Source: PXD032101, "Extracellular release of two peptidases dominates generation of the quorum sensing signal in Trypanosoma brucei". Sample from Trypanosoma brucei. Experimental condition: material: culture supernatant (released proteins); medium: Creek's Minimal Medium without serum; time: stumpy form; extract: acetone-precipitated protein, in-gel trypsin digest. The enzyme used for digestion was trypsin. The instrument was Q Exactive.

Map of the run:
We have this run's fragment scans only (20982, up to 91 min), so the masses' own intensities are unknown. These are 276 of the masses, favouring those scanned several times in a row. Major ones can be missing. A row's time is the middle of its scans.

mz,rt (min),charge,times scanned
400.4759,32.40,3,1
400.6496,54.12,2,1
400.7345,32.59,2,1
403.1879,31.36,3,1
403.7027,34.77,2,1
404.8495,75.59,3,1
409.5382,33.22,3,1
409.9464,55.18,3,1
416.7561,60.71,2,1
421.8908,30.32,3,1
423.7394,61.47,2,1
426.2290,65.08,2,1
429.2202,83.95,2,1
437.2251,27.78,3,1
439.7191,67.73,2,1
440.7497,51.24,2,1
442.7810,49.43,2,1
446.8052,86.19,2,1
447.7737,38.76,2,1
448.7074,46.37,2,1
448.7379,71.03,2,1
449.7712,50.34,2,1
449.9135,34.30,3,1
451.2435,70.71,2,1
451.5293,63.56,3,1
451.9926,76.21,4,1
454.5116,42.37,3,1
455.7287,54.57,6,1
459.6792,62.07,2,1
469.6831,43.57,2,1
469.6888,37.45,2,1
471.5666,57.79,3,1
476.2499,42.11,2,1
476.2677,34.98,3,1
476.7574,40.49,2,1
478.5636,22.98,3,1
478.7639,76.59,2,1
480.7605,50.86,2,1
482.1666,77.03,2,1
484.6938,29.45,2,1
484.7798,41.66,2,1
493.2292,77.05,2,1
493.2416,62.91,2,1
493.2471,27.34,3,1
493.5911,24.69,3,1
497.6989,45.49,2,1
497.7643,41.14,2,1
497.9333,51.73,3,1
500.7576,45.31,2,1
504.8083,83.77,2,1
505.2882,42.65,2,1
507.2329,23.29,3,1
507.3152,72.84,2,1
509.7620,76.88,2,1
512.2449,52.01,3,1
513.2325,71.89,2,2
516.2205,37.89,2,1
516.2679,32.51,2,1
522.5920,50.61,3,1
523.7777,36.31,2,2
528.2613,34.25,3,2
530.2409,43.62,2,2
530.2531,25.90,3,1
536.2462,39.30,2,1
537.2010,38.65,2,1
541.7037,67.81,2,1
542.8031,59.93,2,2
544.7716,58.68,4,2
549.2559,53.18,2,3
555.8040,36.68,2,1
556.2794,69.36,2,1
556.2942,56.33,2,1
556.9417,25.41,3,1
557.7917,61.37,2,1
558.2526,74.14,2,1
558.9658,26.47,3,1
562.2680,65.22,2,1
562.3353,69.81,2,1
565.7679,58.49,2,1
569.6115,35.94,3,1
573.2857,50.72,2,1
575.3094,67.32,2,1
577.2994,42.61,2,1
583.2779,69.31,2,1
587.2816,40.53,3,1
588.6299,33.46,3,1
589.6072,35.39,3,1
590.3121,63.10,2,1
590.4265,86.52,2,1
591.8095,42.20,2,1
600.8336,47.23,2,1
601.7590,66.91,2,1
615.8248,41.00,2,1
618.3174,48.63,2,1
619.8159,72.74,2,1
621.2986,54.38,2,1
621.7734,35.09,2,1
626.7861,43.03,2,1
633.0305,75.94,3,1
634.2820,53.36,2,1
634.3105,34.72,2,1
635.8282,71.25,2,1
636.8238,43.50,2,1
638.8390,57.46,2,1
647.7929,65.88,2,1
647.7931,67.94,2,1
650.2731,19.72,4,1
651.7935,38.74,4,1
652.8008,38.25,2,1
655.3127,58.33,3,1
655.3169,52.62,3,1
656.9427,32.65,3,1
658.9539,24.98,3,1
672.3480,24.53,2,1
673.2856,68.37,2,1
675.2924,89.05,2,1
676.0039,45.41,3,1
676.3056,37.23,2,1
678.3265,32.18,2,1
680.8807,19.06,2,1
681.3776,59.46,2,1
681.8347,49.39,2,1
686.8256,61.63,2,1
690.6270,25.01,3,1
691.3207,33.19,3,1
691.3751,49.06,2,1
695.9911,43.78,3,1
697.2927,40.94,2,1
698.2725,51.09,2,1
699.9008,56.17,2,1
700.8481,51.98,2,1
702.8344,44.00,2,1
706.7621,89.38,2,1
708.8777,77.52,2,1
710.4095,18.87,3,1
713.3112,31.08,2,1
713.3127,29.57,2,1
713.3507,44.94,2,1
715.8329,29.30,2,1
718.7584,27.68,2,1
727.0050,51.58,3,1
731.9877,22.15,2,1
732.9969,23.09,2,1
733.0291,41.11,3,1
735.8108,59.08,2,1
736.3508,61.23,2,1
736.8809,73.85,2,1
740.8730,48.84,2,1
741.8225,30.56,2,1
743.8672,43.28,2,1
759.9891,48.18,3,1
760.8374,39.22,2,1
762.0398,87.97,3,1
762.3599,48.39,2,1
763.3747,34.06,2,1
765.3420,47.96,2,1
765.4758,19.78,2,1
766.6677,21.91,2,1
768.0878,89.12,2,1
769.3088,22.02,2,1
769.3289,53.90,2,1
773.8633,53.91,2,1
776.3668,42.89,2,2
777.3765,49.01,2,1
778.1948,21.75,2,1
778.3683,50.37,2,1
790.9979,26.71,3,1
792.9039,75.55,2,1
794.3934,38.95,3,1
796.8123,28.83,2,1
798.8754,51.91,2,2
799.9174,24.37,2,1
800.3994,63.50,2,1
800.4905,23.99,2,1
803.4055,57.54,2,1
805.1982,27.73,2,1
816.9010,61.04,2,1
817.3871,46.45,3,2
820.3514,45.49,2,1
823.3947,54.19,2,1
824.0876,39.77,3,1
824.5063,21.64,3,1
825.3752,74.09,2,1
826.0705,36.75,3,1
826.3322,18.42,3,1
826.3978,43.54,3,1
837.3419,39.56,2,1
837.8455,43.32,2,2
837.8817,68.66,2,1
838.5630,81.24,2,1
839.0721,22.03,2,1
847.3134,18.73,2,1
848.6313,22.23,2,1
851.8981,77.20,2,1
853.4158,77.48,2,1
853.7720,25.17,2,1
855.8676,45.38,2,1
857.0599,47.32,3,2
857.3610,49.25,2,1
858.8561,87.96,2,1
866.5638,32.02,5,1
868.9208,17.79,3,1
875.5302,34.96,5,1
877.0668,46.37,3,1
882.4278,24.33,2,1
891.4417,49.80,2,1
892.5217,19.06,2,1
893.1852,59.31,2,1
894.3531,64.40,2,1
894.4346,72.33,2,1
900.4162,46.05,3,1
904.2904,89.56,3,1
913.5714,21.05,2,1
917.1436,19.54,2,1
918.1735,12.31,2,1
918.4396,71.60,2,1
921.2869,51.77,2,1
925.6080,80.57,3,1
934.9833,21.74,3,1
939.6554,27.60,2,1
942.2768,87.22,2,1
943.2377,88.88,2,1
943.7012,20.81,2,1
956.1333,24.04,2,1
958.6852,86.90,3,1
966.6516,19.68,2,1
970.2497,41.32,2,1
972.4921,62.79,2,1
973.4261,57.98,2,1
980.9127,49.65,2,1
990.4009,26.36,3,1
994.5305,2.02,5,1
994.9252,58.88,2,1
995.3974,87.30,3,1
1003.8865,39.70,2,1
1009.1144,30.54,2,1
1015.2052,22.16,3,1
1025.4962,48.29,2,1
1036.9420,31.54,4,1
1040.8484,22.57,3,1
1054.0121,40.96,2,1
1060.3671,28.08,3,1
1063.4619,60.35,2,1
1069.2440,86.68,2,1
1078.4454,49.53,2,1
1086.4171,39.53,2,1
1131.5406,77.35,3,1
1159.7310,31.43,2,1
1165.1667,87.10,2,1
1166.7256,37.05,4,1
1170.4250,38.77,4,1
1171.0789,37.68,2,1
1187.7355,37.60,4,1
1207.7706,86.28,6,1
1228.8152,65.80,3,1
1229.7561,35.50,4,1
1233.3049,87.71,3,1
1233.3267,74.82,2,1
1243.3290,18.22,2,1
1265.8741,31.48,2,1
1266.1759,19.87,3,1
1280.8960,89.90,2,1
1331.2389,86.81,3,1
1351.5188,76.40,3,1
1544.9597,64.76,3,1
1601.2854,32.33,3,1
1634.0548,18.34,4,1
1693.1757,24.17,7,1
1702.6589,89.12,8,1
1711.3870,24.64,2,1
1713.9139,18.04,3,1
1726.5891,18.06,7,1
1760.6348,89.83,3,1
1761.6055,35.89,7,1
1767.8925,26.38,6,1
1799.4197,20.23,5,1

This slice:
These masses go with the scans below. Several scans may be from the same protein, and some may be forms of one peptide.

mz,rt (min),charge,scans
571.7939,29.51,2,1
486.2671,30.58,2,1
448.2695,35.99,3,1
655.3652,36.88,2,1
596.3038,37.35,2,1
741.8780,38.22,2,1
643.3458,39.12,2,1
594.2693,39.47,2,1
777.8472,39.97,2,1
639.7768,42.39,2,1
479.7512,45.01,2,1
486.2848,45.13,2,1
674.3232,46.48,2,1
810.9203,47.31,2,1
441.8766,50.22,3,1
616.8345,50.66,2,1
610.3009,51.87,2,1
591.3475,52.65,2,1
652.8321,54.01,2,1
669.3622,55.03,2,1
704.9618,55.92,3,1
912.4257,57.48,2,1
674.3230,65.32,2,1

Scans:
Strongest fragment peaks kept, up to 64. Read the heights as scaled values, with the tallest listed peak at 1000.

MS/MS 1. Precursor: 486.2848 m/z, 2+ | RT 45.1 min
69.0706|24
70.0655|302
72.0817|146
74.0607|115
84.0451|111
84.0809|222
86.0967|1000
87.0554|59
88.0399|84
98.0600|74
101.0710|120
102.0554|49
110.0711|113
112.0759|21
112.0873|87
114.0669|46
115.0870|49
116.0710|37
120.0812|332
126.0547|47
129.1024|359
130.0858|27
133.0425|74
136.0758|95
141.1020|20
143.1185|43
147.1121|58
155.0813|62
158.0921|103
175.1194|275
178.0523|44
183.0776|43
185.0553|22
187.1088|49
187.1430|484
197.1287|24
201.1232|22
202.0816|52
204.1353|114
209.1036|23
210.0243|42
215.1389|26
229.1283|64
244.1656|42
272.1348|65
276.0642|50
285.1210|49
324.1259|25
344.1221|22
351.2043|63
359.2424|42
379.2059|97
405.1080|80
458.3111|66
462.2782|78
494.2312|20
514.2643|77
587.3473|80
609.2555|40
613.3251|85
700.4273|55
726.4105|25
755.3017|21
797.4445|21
Peaks accounted for:
175.1194 y1
359.2424 y3
458.3111 y4
587.3473 y5
700.4273 y6
272.1348 b2
514.2643 b4
613.3251 b5
726.4105 b6
797.4445 b7
158.0921 y1-17
229.1283 y2-17
88.0399 a1
72.0817 V immonium
84.0451 E-18 immonium
86.0967 L/I immonium
102.0554 E immonium
112.0873 R-17 immonium
ID: [+27.9949]-SRLEVIAR (75%) / something else (25%)
Source protein: Aspartate aminotransferase (Tb10.70.3710, Q38BN3), if the peptide is right

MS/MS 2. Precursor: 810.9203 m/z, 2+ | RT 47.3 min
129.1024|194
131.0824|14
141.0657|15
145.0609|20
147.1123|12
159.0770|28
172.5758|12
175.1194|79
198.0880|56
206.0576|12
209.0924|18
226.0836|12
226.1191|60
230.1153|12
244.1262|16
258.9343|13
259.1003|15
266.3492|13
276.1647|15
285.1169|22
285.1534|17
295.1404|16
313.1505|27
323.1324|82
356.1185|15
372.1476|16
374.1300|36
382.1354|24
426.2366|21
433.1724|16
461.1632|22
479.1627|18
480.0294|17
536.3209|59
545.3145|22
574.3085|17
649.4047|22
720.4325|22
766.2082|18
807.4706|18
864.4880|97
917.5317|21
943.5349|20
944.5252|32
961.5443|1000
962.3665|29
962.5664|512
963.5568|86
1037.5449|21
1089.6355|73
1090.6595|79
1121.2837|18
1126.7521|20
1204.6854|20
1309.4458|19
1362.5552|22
Peaks accounted for:
175.1194 y1
276.1647 y2
536.3209 y4
649.4047 y5
720.4325 y6
807.4706 y7
864.4880 y8
961.5443 y9
1089.6355 y10
545.3145 y10(2+)
1204.6854 y11
159.0770 b2
943.5349 y9-18
944.5252 y9-17
141.0657 b2-18
198.0880 b3-18
285.1169 b4-18
131.0824 a2
145.0609 int SG
313.1505 int PGSA
374.1300 int GSND
426.2366 int PGSAL
ID: ASGSNDKPGSALFLTR (99%)
Source protein: Multifunctional fusion protein (Tb10.70.4280, Q38BS5)

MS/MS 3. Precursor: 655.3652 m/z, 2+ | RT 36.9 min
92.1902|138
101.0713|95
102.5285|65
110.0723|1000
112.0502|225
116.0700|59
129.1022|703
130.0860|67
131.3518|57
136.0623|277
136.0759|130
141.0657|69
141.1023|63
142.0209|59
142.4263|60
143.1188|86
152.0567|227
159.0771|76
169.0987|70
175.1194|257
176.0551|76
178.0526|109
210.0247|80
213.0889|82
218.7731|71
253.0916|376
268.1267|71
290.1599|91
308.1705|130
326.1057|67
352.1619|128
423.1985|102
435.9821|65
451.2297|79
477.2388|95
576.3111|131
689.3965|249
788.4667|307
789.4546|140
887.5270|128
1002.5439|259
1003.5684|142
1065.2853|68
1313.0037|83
Peaks accounted for:
175.1194 y1
477.2388 y5
576.3111 y6
689.3965 y7
788.4667 y8
887.5270 y9
1002.5439 y10
308.1705 b3
423.1985 b4
290.1599 b3-18
143.1188 a2
253.0916 int HD
352.1619 int VHD
451.2297 int VHDV
110.0723 H immonium
ID: AVHDVVLVGGSTR (99%)
Source protein: Heat shock 70 kDa protein 4 (P11145)

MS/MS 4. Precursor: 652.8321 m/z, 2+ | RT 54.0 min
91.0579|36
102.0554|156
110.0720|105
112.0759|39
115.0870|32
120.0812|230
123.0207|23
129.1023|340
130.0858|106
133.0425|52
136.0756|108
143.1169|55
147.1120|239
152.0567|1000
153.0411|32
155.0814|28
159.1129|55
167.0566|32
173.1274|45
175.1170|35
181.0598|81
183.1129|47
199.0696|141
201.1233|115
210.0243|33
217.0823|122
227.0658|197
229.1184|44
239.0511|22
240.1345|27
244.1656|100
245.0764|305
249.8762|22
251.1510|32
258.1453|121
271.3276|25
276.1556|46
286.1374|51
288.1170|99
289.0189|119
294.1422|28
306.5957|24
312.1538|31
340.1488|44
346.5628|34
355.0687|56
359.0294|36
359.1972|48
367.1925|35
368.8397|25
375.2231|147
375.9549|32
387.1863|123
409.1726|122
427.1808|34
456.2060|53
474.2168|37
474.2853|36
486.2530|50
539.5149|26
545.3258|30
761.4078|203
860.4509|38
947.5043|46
Peaks accounted for:
147.1120 y1
276.1556 y2
375.2231 y3
474.2853 y4
545.3258 y5
761.4078 y7
947.5043 y9
245.0764 b2
129.1023 y1-18
130.0858 y1-17
258.1453 y2-18
227.0658 b2-18
340.1488 b3-18
427.1808 b4-18
102.0554 a1
217.0823 a2
286.1374 int DAV
288.1170 int TDA
387.1863 int VTDA
ID: EDLSVTDAVVEK (99%)
Source protein: 60S acidic ribosomal protein P0 (Tb11.46.0001, Q386V3)

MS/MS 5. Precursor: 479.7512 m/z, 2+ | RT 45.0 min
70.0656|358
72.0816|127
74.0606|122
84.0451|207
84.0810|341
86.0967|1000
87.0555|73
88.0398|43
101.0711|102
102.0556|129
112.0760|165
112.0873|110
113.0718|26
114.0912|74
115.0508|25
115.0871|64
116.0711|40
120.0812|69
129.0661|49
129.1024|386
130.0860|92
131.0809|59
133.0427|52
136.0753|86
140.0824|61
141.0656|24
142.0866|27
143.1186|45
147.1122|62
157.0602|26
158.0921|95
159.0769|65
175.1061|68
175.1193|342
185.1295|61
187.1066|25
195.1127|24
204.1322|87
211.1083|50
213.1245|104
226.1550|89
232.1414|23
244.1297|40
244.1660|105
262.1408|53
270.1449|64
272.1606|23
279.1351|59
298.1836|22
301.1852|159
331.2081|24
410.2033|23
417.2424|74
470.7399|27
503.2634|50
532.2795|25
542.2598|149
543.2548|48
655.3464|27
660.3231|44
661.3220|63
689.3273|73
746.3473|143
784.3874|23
Peaks accounted for:
175.1193 y1
417.2424 y3
532.2795 y4
661.3220 y5
142.0866 b1
298.1836 b2
542.2598 b4
655.3464 b5
784.3874 b6
158.0921 y1-17
410.2033 b3-17
114.0912 a1
470.7399 parent-18(2+)
84.0451 E-18 immonium
86.0967 L/I immonium
88.0398 D immonium
102.0556 E immonium
112.0873 R-17 immonium
ID: [+27.9949]-LREDLER (80%) / something else (20%)
Source protein: 40S ribosomal protein S18, putative (Tb10.70.1730, Q38B69), if the peptide is right

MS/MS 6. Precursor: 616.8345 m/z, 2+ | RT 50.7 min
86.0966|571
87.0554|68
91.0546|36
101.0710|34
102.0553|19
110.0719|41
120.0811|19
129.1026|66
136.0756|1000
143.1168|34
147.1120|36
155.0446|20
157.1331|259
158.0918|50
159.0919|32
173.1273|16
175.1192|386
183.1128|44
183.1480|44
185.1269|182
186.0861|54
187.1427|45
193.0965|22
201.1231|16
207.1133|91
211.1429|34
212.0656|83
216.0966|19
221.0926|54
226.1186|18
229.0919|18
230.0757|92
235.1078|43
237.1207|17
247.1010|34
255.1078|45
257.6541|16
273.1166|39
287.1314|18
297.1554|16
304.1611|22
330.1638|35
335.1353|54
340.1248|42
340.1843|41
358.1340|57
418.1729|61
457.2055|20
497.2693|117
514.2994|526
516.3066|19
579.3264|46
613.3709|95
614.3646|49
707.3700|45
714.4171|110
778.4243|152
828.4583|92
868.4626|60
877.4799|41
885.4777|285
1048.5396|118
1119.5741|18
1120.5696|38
Peaks accounted for:
175.1192 y1
304.1611 y2
514.2994 y4
613.3709 y5
714.4171 y6
828.4583 y7
885.4777 y8
1048.5396 y9
1119.5741 y10
185.1269 b2
158.0918 y1-17
287.1314 y2-17
497.2693 y4-17
868.4626 y8-17
157.1331 a2
173.1273 int TV-28
183.1128 int TV-18
183.1480 int PL-28
193.0965 int YG-28
201.1231 int TV
207.1133 int AY-28
211.1429 int PL
216.0966 int NT
221.0926 int YG
235.1078 int AY
335.1353 int YGN
340.1843 int PLE
86.0966 L/I immonium
87.0554 N immonium
102.0553 E immonium
136.0756 Y immonium
ID: LAYGNTVPLER (99%)
Source protein: Aspartate aminotransferase (Tb10.70.3710, Q38BN3)

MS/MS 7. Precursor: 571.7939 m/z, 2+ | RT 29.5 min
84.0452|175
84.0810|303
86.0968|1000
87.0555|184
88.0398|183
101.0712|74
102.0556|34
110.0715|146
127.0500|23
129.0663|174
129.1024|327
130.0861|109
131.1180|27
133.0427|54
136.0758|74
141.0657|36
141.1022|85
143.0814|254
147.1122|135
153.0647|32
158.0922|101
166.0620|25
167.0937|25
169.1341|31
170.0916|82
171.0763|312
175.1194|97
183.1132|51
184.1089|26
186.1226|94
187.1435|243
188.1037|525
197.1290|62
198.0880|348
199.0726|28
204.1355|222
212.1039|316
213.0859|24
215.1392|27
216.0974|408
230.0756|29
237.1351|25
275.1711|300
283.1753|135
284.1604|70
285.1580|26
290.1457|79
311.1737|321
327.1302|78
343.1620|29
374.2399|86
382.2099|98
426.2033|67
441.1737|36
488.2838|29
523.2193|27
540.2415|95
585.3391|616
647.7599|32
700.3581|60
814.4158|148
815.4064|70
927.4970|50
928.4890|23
Peaks accounted for:
147.1122 y1
204.1355 y2
275.1711 y3
374.2399 y4
488.2838 y5
585.3391 y6
700.3581 y7
814.4158 y8
927.4970 y9
216.0974 b2
129.1024 y1-18
130.0861 y1-17
186.1226 y2-18
198.0880 b2-18
199.0726 b2-17
311.1737 b3-18
426.2033 b4-17
540.2415 b5-18
87.0555 a1
188.1037 a2
101.0712 int AG-28
129.0663 int AG
184.1089 int PN-28
187.1435 int TI-28
197.1290 int TI-18
212.1039 int PN
213.0859 int DP
215.1392 int TI
230.0756 int ND
285.1580 int NVA
327.1302 int NDP
343.1620 int IND
382.2099 int PNVA
441.1737 int NDPN
84.0810 K-17 immonium
86.0968 L/I immonium
88.0398 D immonium
ID: NTINDPNVAGK (99%)
Source protein: Heat shock 70 kDa protein 4 (P11145)

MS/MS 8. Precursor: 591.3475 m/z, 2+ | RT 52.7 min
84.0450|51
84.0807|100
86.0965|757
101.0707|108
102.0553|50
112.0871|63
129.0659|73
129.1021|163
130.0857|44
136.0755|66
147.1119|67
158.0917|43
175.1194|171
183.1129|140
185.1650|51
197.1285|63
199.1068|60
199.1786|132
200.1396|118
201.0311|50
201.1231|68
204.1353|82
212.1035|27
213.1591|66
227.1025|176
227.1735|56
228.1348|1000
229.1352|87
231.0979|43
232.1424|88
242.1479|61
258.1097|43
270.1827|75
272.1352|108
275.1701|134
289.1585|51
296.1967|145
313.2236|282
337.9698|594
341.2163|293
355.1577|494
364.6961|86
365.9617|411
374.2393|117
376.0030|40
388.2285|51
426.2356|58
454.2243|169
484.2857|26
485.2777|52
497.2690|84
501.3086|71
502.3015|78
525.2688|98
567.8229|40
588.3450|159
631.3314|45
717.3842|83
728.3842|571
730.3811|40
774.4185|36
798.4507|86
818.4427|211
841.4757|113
Peaks accounted for:
147.1119 y1
204.1353 y2
275.1701 y3
374.2393 y4
502.3015 y5
631.3314 y6
728.3842 y7
364.6961 y7(2+)
841.4757 y8
129.0659 b2
228.1348 b3
341.2163 b4
129.1021 y1-18
130.0857 y1-17
485.2777 y5-17
101.0707 a2
200.1396 a3
313.2236 a4
185.1650 int VL-28
199.1068 int PE-28
199.1786 int LI-28
213.1591 int VL
227.1025 int PE
227.1735 int LI
258.1097 int EQ
270.1827 int GVL
355.1577 int PEQ
454.2243 int PEQV
525.2688 int PEQVA
84.0450 E-18 immonium
84.0807 K-17 immonium
86.0965 L/I immonium
102.0553 E immonium
ID: AGVLIPEQVAGK (99%)
Source protein: 10 kDa heat shock protein, putative (Tb07.27M11.610, Q57WR6)

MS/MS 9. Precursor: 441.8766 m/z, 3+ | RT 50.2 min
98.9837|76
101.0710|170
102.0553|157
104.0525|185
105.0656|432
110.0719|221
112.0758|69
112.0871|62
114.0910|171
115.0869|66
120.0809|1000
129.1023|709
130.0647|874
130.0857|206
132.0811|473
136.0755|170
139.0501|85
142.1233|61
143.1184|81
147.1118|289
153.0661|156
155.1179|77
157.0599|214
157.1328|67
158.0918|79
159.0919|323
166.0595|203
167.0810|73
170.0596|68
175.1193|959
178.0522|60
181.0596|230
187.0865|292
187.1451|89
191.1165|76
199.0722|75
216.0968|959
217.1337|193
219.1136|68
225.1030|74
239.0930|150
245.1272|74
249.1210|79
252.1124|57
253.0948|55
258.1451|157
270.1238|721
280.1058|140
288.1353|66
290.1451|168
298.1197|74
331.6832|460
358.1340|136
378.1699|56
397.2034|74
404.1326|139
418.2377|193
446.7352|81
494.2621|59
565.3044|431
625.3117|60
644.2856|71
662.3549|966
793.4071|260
Peaks accounted for:
175.1193 y1
290.1451 y2
418.2377 y3
565.3044 y4
662.3549 y5
331.6832 y5(2+)
793.4071 y6
397.2034 y6(2+)
158.0918 y1-17
298.1197 b2-18
102.0553 a1
288.1353 a2
101.0710 Q immonium
104.0525 M immonium
112.0871 R-17 immonium
120.0809 F immonium
159.0919 W immonium
ID: EWSQMPFKDR (99%)
Source protein: Multifunctional fusion protein (Tb10.70.4280, Q38BS5)

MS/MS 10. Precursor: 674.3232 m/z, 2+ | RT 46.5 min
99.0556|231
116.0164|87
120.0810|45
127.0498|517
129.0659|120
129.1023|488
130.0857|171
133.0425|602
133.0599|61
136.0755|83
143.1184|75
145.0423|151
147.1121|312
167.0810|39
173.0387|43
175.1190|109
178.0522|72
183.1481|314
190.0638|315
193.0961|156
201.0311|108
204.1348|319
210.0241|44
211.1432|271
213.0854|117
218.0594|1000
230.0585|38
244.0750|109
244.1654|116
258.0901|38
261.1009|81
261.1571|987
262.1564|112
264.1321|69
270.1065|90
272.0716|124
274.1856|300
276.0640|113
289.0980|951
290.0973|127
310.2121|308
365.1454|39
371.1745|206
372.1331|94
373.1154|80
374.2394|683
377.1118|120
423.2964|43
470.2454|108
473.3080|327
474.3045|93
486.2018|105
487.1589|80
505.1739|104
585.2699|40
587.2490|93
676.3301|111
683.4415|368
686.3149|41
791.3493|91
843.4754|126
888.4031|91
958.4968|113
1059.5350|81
Peaks accounted for:
147.1121 y1
204.1348 y2
261.1571 y3
374.2394 y4
473.3080 y5
683.4415 y7
843.4754 y8
958.4968 y9
1059.5350 y10
218.0594 b2
289.0980 b3
505.1739 b5
129.1023 y1-18
130.0857 y1-17
372.1331 b4-18
487.1589 b5-18
133.0425 a1
190.0638 a2
261.1009 a3
129.0659 int GA
183.1481 int PI-28
211.1432 int PI
258.0901 int C[+57.0215]P
276.0640 int DC[+57.0215]
310.2121 int PIV
371.1745 int C[+57.0215]PI
373.1154 int DC[+57.0215]P
377.1118 int TDC[+57.0215]
423.2964 int PIVI
470.2454 int C[+57.0215]PIV
486.2018 int DC[+57.0215]PI
ID: C[+57.0215]GATDC[+57.0215]PIVIGGK (99%)
Source protein: Multifunctional fusion protein (Tb10.70.4280, Q38BS5)

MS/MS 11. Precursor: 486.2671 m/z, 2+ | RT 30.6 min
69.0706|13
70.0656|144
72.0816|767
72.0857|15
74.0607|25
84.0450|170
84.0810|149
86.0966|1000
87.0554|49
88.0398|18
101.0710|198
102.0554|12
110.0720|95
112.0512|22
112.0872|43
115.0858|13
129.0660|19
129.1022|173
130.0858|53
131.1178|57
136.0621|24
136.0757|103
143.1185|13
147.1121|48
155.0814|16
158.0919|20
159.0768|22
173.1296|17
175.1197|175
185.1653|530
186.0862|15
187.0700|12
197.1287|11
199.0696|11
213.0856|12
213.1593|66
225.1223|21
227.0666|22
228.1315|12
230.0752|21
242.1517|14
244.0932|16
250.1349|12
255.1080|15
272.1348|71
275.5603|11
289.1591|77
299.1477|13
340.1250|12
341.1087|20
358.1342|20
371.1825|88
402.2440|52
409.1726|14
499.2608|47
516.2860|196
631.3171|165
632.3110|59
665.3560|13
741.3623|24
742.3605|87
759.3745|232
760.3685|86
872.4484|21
Peaks accounted for:
175.1197 y1
289.1591 y2
402.2440 y3
516.2860 y4
631.3171 y5
759.3745 y6
872.4484 y7
213.1593 b2
158.0919 y1-17
272.1348 y2-17
499.2608 y4-17
250.1349 y4-17(2+)
741.3623 y6-18
742.3605 y6-17
371.1825 y6-18(2+)
665.3560 b6-18
185.1653 a2
228.1315 int NI
230.0752 int DN
244.0932 int QD
358.1342 int QDN
72.0816 V immonium
84.0450 Q-17 immonium
86.0966 L/I immonium
87.0554 N immonium
88.0398 D immonium
101.0710 Q immonium
112.0872 R-17 immonium
ID: VLQDNINR (98%)
Source protein: Phosphotransferase (Tb10.70.5800, Q38C41)

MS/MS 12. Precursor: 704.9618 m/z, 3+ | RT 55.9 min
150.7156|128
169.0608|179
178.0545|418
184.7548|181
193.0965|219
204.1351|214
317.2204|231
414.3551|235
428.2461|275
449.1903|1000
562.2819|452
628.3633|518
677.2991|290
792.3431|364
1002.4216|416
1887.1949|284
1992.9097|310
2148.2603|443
Peaks accounted for:
449.1903 y4
562.2819 y5
677.2991 y6
792.3431 y7
ID: EDEERLDDVGYDDIGGC[+57.0215]R (60%) / something else (40%)
Source protein: Valosin-containing protein homolog (Tb10.70.1190, Q38B27), if the peptide is right

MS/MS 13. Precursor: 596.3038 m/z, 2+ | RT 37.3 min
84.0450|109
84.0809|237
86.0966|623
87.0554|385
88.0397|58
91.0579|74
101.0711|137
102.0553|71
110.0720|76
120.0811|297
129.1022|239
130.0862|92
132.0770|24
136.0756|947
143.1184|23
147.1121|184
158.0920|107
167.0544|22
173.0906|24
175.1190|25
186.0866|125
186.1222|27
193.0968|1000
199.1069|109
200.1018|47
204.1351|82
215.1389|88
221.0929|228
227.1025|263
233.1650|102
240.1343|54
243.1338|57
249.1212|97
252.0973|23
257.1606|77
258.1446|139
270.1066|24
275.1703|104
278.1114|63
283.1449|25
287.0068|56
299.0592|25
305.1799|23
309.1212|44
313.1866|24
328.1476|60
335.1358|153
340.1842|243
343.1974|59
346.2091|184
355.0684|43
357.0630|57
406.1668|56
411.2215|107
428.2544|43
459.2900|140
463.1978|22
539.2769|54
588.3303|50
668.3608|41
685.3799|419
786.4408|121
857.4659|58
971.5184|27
Peaks accounted for:
147.1121 y1
275.1703 y2
346.2091 y3
459.2900 y4
588.3303 y5
685.3799 y6
343.1974 y6(2+)
786.4408 y7
857.4659 y8
971.5184 y9
221.0929 b2
335.1358 b3
406.1668 b4
129.1022 y1-18
130.0862 y1-17
257.1606 y2-18
258.1446 y2-17
668.3608 y6-17
193.0968 a2
158.0920 int NA-28
173.0906 int AT
186.0866 int NA
199.1069 int TP
200.1018 int AQ
215.1389 int EL-28
227.1025 int PE
243.1338 int EL
278.1114 int YN
313.1866 int LAQ
328.1476 int TPE
340.1842 int PEL
411.2215 int PELA
539.2769 int PELAQ
84.0450 E-18 immonium
84.0809 K-17 immonium
86.0966 L/I immonium
87.0554 N immonium
101.0711 Q immonium
102.0553 E immonium
136.0756 Y immonium
ID: GYNATPELAQK (99%)
Source protein: Multifunctional fusion protein (Tb10.70.4280, Q38BS5)

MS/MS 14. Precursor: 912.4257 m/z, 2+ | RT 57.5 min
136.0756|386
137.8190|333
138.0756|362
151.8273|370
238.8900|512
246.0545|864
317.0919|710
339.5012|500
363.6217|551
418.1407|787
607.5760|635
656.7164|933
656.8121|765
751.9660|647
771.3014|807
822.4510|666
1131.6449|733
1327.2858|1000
Peaks accounted for:
822.4510 y7
1131.6449 y10
246.0545 b2
317.0919 b3
418.1407 b4
136.0756 Y immonium
ID: [+27.9949]-C[+57.0215]GATDC[+57.0215]PIVIGGKEYR (40%) / something else (60%)
Source protein: Multifunctional fusion protein (Tb10.70.4280, Q38BS5), if the peptide is right

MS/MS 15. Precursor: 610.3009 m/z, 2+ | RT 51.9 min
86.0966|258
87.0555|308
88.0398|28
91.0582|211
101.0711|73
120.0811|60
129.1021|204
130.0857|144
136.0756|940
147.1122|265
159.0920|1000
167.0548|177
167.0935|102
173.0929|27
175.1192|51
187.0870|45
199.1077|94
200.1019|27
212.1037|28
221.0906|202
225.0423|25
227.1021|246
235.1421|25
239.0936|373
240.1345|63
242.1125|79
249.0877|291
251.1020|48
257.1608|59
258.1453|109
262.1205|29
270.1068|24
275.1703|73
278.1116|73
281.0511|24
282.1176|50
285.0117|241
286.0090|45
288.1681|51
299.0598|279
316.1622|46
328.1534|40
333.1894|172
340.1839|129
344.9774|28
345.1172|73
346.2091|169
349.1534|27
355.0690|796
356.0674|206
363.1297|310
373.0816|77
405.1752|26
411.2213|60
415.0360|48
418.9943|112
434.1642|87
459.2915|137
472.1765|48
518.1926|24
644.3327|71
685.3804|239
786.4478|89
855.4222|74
Compared with scan 13, this peptide measures about 27.99 Da heavier. Shared peaks include that scan's y1, y2, y3, y4, y6 and y7. Shifted by that mass: scan 13's b2 to 249.0877, b3 to 363.1297, b4 to 434.1642.
Peaks accounted for:
147.1122 y1
275.1703 y2
346.2091 y3
459.2915 y4
685.3804 y6
786.4478 y7
249.0877 b2
363.1297 b3
434.1642 b4
129.1021 y1-18
130.0857 y1-17
257.1608 y2-18
258.1453 y2-17
345.1172 b3-18
518.1926 b5-17
221.0906 a2
340.1839 int PEL
411.2213 int PELA
86.0966 L/I immonium
87.0555 N immonium
101.0711 Q immonium
136.0756 Y immonium
ID: [+27.9949]-GYNATPELAQK (85%) / something else (15%)
Source protein: Multifunctional fusion protein (Tb10.70.4280, Q38BS5)

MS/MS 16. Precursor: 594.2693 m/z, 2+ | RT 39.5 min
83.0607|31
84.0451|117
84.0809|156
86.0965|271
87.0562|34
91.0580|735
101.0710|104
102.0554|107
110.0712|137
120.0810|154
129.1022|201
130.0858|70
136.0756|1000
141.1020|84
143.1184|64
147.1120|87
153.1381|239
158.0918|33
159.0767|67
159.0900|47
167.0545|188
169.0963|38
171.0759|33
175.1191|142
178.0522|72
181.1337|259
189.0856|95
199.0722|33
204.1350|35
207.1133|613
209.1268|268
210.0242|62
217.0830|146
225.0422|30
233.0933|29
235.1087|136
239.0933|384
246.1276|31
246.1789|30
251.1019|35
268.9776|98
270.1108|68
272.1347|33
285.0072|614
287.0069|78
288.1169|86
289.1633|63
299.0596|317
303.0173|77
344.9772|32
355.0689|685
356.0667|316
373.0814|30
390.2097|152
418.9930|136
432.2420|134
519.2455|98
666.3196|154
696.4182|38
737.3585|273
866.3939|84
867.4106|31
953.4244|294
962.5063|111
Peaks accounted for:
175.1191 y1
289.1633 y2
390.2097 y3
519.2455 y4
666.3196 y5
737.3585 y6
866.3939 y7
953.4244 y8
235.1087 b2
158.0918 y1-17
272.1347 y2-17
207.1133 a2
270.1108 int SEA-18
288.1169 int SEA
84.0451 E-18 immonium
87.0562 N immonium
102.0554 E immonium
120.0810 F immonium
136.0756 Y immonium
ID: AYSEAFETNR (99%)
Source protein: Uncharacterized protein (Tb09.160.5530, Q38EJ5)

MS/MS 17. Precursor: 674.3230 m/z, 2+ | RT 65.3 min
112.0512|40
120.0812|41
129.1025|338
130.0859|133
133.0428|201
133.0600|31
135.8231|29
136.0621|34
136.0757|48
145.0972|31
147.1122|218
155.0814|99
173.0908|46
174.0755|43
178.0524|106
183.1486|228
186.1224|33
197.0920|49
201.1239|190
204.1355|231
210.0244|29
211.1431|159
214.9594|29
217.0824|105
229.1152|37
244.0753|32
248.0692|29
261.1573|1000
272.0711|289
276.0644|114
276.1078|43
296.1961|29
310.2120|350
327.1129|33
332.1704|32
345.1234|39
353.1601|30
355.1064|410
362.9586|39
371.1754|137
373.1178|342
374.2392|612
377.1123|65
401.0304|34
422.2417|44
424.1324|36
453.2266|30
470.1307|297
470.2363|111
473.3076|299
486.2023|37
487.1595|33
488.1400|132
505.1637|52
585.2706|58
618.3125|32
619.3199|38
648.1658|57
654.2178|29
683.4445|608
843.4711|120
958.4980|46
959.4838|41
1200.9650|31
The same precursor as scan 10, but 19 min later. Shared peaks include that scan's y1, y2, y3, y4, y5, y7, y8 and y9.
Peaks accounted for:
147.1122 y1
204.1355 y2
261.1573 y3
374.2392 y4
473.3076 y5
683.4445 y7
843.4711 y8
422.2417 y8(2+)
958.4980 y9
505.1637 b5
129.1025 y1-18
130.0859 y1-17
186.1224 y2-18
487.1595 b5-18
133.0428 a1
145.0972 int AT-28
155.0814 int AT-18
173.0908 int AT
183.1486 int PI-28
211.1431 int PI
217.0824 int TD
248.0692 int DC[+57.0215]-28
276.0644 int DC[+57.0215]
310.2120 int PIV
371.1754 int C[+57.0215]PI
373.1178 int DC[+57.0215]P
377.1123 int TDC[+57.0215]
486.2023 int DC[+57.0215]PI
ID: C[+57.0215]GATDC[+57.0215]PIVIGGK (99%)
Source protein: Multifunctional fusion protein (Tb10.70.4280, Q38BS5)

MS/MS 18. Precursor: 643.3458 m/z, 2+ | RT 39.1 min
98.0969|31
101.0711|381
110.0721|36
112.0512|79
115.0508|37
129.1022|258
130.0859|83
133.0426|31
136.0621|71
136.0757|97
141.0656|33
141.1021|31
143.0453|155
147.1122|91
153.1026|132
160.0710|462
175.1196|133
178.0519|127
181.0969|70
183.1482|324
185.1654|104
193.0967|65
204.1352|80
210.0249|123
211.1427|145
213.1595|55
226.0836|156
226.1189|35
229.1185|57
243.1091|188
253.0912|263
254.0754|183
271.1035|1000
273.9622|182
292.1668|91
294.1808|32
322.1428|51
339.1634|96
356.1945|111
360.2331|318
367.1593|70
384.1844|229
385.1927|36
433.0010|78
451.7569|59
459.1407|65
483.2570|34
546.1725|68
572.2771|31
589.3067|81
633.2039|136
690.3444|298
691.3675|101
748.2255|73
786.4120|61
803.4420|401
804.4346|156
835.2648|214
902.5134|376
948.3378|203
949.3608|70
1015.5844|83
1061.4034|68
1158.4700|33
Peaks accounted for:
175.1196 y1
360.2331 y3
589.3067 y5
690.3444 y6
803.4420 y7
902.5134 y8
451.7569 y8(2+)
1015.5844 y9
143.0453 b1
271.1035 b2
384.1844 b3
483.2570 b4
572.2771 y5-17
786.4120 y7-17
253.0912 b2-18
254.0754 b2-17
367.1593 b3-17
115.0508 a1
243.1091 a2
356.1945 a3
185.1654 int IV-28
213.1595 int IV
101.0711 Q immonium
ID: [+27.9949]-NQIVITNDKGR (75%) / something else (25%)
Source protein: Heat shock 70 kDa protein 4 (P11145), if the peptide is right

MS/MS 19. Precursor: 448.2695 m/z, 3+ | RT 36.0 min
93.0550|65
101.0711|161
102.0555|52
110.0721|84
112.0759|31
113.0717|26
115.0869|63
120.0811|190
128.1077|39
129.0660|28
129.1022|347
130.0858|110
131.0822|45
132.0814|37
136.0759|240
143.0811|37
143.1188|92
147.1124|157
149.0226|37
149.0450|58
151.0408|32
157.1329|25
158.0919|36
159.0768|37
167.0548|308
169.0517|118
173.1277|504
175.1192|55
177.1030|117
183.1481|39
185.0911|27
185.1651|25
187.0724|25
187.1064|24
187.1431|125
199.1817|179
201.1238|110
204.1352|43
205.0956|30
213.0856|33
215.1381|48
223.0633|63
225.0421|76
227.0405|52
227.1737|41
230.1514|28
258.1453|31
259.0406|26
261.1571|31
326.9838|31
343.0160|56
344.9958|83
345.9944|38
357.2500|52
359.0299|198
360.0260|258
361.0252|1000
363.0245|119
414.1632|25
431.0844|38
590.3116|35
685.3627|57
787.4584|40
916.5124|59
Peaks accounted for:
147.1124 y1
357.2500 y3
787.4584 y8
916.5124 y9
201.1238 b2
129.1022 y1-18
130.0858 y1-17
173.1277 a2
102.0555 E immonium
ID: TVLIEGSGTKPIK (90%)
Source protein: peptidylprolyl isomerase (Tb10.61.0180, Q387Q5)

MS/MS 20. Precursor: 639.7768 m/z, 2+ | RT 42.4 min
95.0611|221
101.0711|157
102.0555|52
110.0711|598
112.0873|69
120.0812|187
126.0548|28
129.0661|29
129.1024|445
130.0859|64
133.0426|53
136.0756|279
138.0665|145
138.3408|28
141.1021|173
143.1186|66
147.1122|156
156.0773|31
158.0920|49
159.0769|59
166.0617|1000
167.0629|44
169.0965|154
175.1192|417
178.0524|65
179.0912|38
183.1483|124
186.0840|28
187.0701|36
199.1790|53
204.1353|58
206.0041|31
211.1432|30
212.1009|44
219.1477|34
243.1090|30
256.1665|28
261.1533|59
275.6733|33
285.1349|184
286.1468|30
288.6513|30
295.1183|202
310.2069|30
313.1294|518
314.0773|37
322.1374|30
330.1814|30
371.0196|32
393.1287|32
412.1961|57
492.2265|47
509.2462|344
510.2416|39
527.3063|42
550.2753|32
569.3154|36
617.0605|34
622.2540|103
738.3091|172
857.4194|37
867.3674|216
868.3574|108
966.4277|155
Peaks accounted for:
175.1192 y1
509.2462 y4
738.3091 y7
867.3674 y8
966.4277 y9
166.0617 b1
313.1294 b2
412.1961 b3
158.0920 y1-17
492.2265 y4-17
295.1183 b2-18
138.0665 a1
285.1349 a2
159.0769 int EG-28
187.0701 int EG
102.0555 E immonium
110.0711 H immonium
112.0873 R-17 immonium
120.0812 F immonium
136.0756 Y immonium
167.0629 b1 M+1
ID: [+27.9949]-HFVEGGDYGNR (85%) / something else (15%)
Source protein: 60S ribosomal protein L7, putative (Tb07.43M14.130, Q57V35)

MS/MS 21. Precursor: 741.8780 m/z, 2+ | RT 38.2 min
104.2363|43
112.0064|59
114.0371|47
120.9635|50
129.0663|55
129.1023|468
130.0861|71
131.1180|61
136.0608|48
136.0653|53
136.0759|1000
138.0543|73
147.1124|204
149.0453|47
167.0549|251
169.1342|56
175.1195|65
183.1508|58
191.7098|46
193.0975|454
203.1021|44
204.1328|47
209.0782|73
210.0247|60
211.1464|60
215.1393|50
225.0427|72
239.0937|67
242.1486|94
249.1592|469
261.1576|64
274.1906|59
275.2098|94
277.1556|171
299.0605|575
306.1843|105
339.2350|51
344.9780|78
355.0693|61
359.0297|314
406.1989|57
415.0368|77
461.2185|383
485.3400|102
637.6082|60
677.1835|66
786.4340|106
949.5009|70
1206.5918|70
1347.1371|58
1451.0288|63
Peaks accounted for:
147.1124 y1
275.2098 y2
485.3400 y4
786.4340 y7
949.5009 y8
1206.5918 y10
277.1556 b2
406.1989 b3
129.1023 y1-18
130.0861 y1-17
249.1592 a2
136.0759 Y immonium
ID: LYEQYGDEPIKK (99%)
Source protein: Glucose-6-phosphate isomerase, glycosomal (PGI, P13377)

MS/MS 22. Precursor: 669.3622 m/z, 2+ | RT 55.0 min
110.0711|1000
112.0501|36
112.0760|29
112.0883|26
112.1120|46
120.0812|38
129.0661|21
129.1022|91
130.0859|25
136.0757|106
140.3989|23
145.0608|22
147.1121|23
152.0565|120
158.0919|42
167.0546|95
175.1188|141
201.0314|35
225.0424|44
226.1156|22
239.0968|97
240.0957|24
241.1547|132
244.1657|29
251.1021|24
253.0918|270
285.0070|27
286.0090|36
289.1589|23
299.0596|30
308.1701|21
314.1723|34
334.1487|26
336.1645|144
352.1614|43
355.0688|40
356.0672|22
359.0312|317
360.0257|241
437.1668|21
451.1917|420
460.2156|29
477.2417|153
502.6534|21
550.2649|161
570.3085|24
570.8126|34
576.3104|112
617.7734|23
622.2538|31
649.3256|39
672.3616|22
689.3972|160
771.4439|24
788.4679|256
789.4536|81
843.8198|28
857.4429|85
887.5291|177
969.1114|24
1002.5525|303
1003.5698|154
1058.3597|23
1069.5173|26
Against scan 3, the neutral mass is about 27.99 Da heavier. The peaks in common include scan 3's y1, y5, y6, y7, y8, y9 and y10. Moved by the same mass: scan 3's b3 to 336.1645, b4 to 451.1917.
Peaks accounted for:
175.1188 y1
477.2417 y5
576.3104 y6
689.3972 y7
788.4679 y8
887.5291 y9
1002.5525 y10
570.3085 y11(2+)
336.1645 b3
451.1917 b4
550.2649 b5
649.3256 b6
158.0919 y1-17
460.2156 y5-17
672.3616 y7-17
771.4439 y8-17
308.1701 a3
145.0608 int GS
253.0918 int HD
314.1723 int DVV
352.1614 int VHD
110.0711 H immonium
112.0883 R-17 immonium
570.8126 y11(2+) M+1
ID: [+27.9949]-AVHDVVLVGGSTR (90%)
Source protein: Heat shock 70 kDa protein 4 (P11145)

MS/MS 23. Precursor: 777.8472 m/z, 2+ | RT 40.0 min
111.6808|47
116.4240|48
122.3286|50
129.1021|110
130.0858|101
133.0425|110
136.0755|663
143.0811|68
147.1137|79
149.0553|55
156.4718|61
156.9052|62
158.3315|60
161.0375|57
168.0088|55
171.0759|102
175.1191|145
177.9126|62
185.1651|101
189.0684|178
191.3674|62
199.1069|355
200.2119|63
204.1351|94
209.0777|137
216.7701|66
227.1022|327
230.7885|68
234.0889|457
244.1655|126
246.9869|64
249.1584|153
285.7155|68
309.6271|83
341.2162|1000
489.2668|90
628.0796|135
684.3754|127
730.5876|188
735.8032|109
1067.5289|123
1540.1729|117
Peaks accounted for:
147.1137 y1
244.1655 y2
341.2162 y3
684.3754 y8
1067.5289 y11
129.1021 y1-18
130.0858 y1-17
133.0425 a1
234.0889 a2
143.0811 int AA
199.1069 int TP
227.1022 int PE
136.0755 Y immonium
ID: C[+57.0215]TPEYGYGAAGSPPK (90%)
Source protein: peptidylprolyl isomerase (Tb10.61.0180, Q387Q5)

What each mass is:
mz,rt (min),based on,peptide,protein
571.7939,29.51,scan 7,NTINDPNVAGK,Heat shock 70 kDa protein 4 (P11145)
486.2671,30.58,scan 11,VLQDNINR,Phosphotransferase (Q38C41)
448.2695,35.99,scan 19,TVLIEGSGTKPIK,peptidylprolyl isomerase (Q387Q5)
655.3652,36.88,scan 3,AVHDVVLVGGSTR,Heat shock 70 kDa protein 4 (P11145)
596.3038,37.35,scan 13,GYNATPELAQK,Multifunctional fusion protein (Q38BS5)
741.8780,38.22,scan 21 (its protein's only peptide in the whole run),LYEQYGDEPIKK,PGI (rests on one peptide)
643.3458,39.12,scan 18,[+27.9949]-NQIVITNDKGR (uncertain),"Heat shock 70 kDa protein 4 (P11145), if the peptide is right"
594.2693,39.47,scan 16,AYSEAFETNR,Uncharacterized protein (Q38EJ5)
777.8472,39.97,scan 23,C[+57.0215]TPEYGYGAAGSPPK,peptidylprolyl isomerase (Q387Q5)
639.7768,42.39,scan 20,[+27.9949]-HFVEGGDYGNR,Tb07.43M14.130
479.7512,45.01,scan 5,[+27.9949]-LREDLER (uncertain),"40S ribosomal protein S18, putative (Q38B69), if the peptide is right"
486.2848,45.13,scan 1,[+27.9949]-SRLEVIAR (uncertain),"Aspartate aminotransferase (Q38BN3), if the peptide is right"
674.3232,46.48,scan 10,C[+57.0215]GATDC[+57.0215]PIVIGGK,Multifunctional fusion protein (Q38BS5)
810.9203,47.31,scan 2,ASGSNDKPGSALFLTR,Multifunctional fusion protein (Q38BS5)
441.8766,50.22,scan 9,EWSQMPFKDR,Multifunctional fusion protein (Q38BS5)
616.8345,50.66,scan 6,LAYGNTVPLER,Aspartate aminotransferase (Q38BN3)
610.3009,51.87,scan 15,[+27.9949]-GYNATPELAQK,Multifunctional fusion protein (Q38BS5)
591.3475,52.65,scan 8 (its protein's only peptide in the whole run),AGVLIPEQVAGK,Tb07.27M11.610 (rests on one peptide)
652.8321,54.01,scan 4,EDLSVTDAVVEK,60S acidic ribosomal protein P0 (Q386V3)
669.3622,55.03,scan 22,[+27.9949]-AVHDVVLVGGSTR,Heat shock 70 kDa protein 4 (P11145)
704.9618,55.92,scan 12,EDEERLDDVGYDDIGGC[+57.0215]R (uncertain),"Valosin-containing protein homolog (Q38B27), if the peptide is right"
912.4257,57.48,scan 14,[+27.9949]-C[+57.0215]GATDC[+57.0215]PIVIGGKEYR (only a guess),"Multifunctional fusion protein (Q38BS5), if the peptide is right"
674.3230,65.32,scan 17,C[+57.0215]GATDC[+57.0215]PIVIGGK,Multifunctional fusion protein (Q38BS5)

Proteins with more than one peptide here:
- Scans 2, 9, 10, 13, 15 and 17: 4 peptides of Multifunctional fusion protein (Tb10.70.4280, Q38BS5). These scans cover residues 45-57, 80-90, 101-110 and 517-532 of its 561 residues. Scan 14 may belong here too.
- Scans 3, 7 and 22: 2 peptides of Heat shock 70 kDa protein 4 (P11145). These scans cover residues 333-345 and 554-564 of its 661 residues. Scan 18 may belong here too.
- Scans 19 and 23: 2 peptides of peptidylprolyl isomerase (Tb10.61.0180, Q387Q5). These scans cover residues 39-51 and 110-124 of its 425 residues.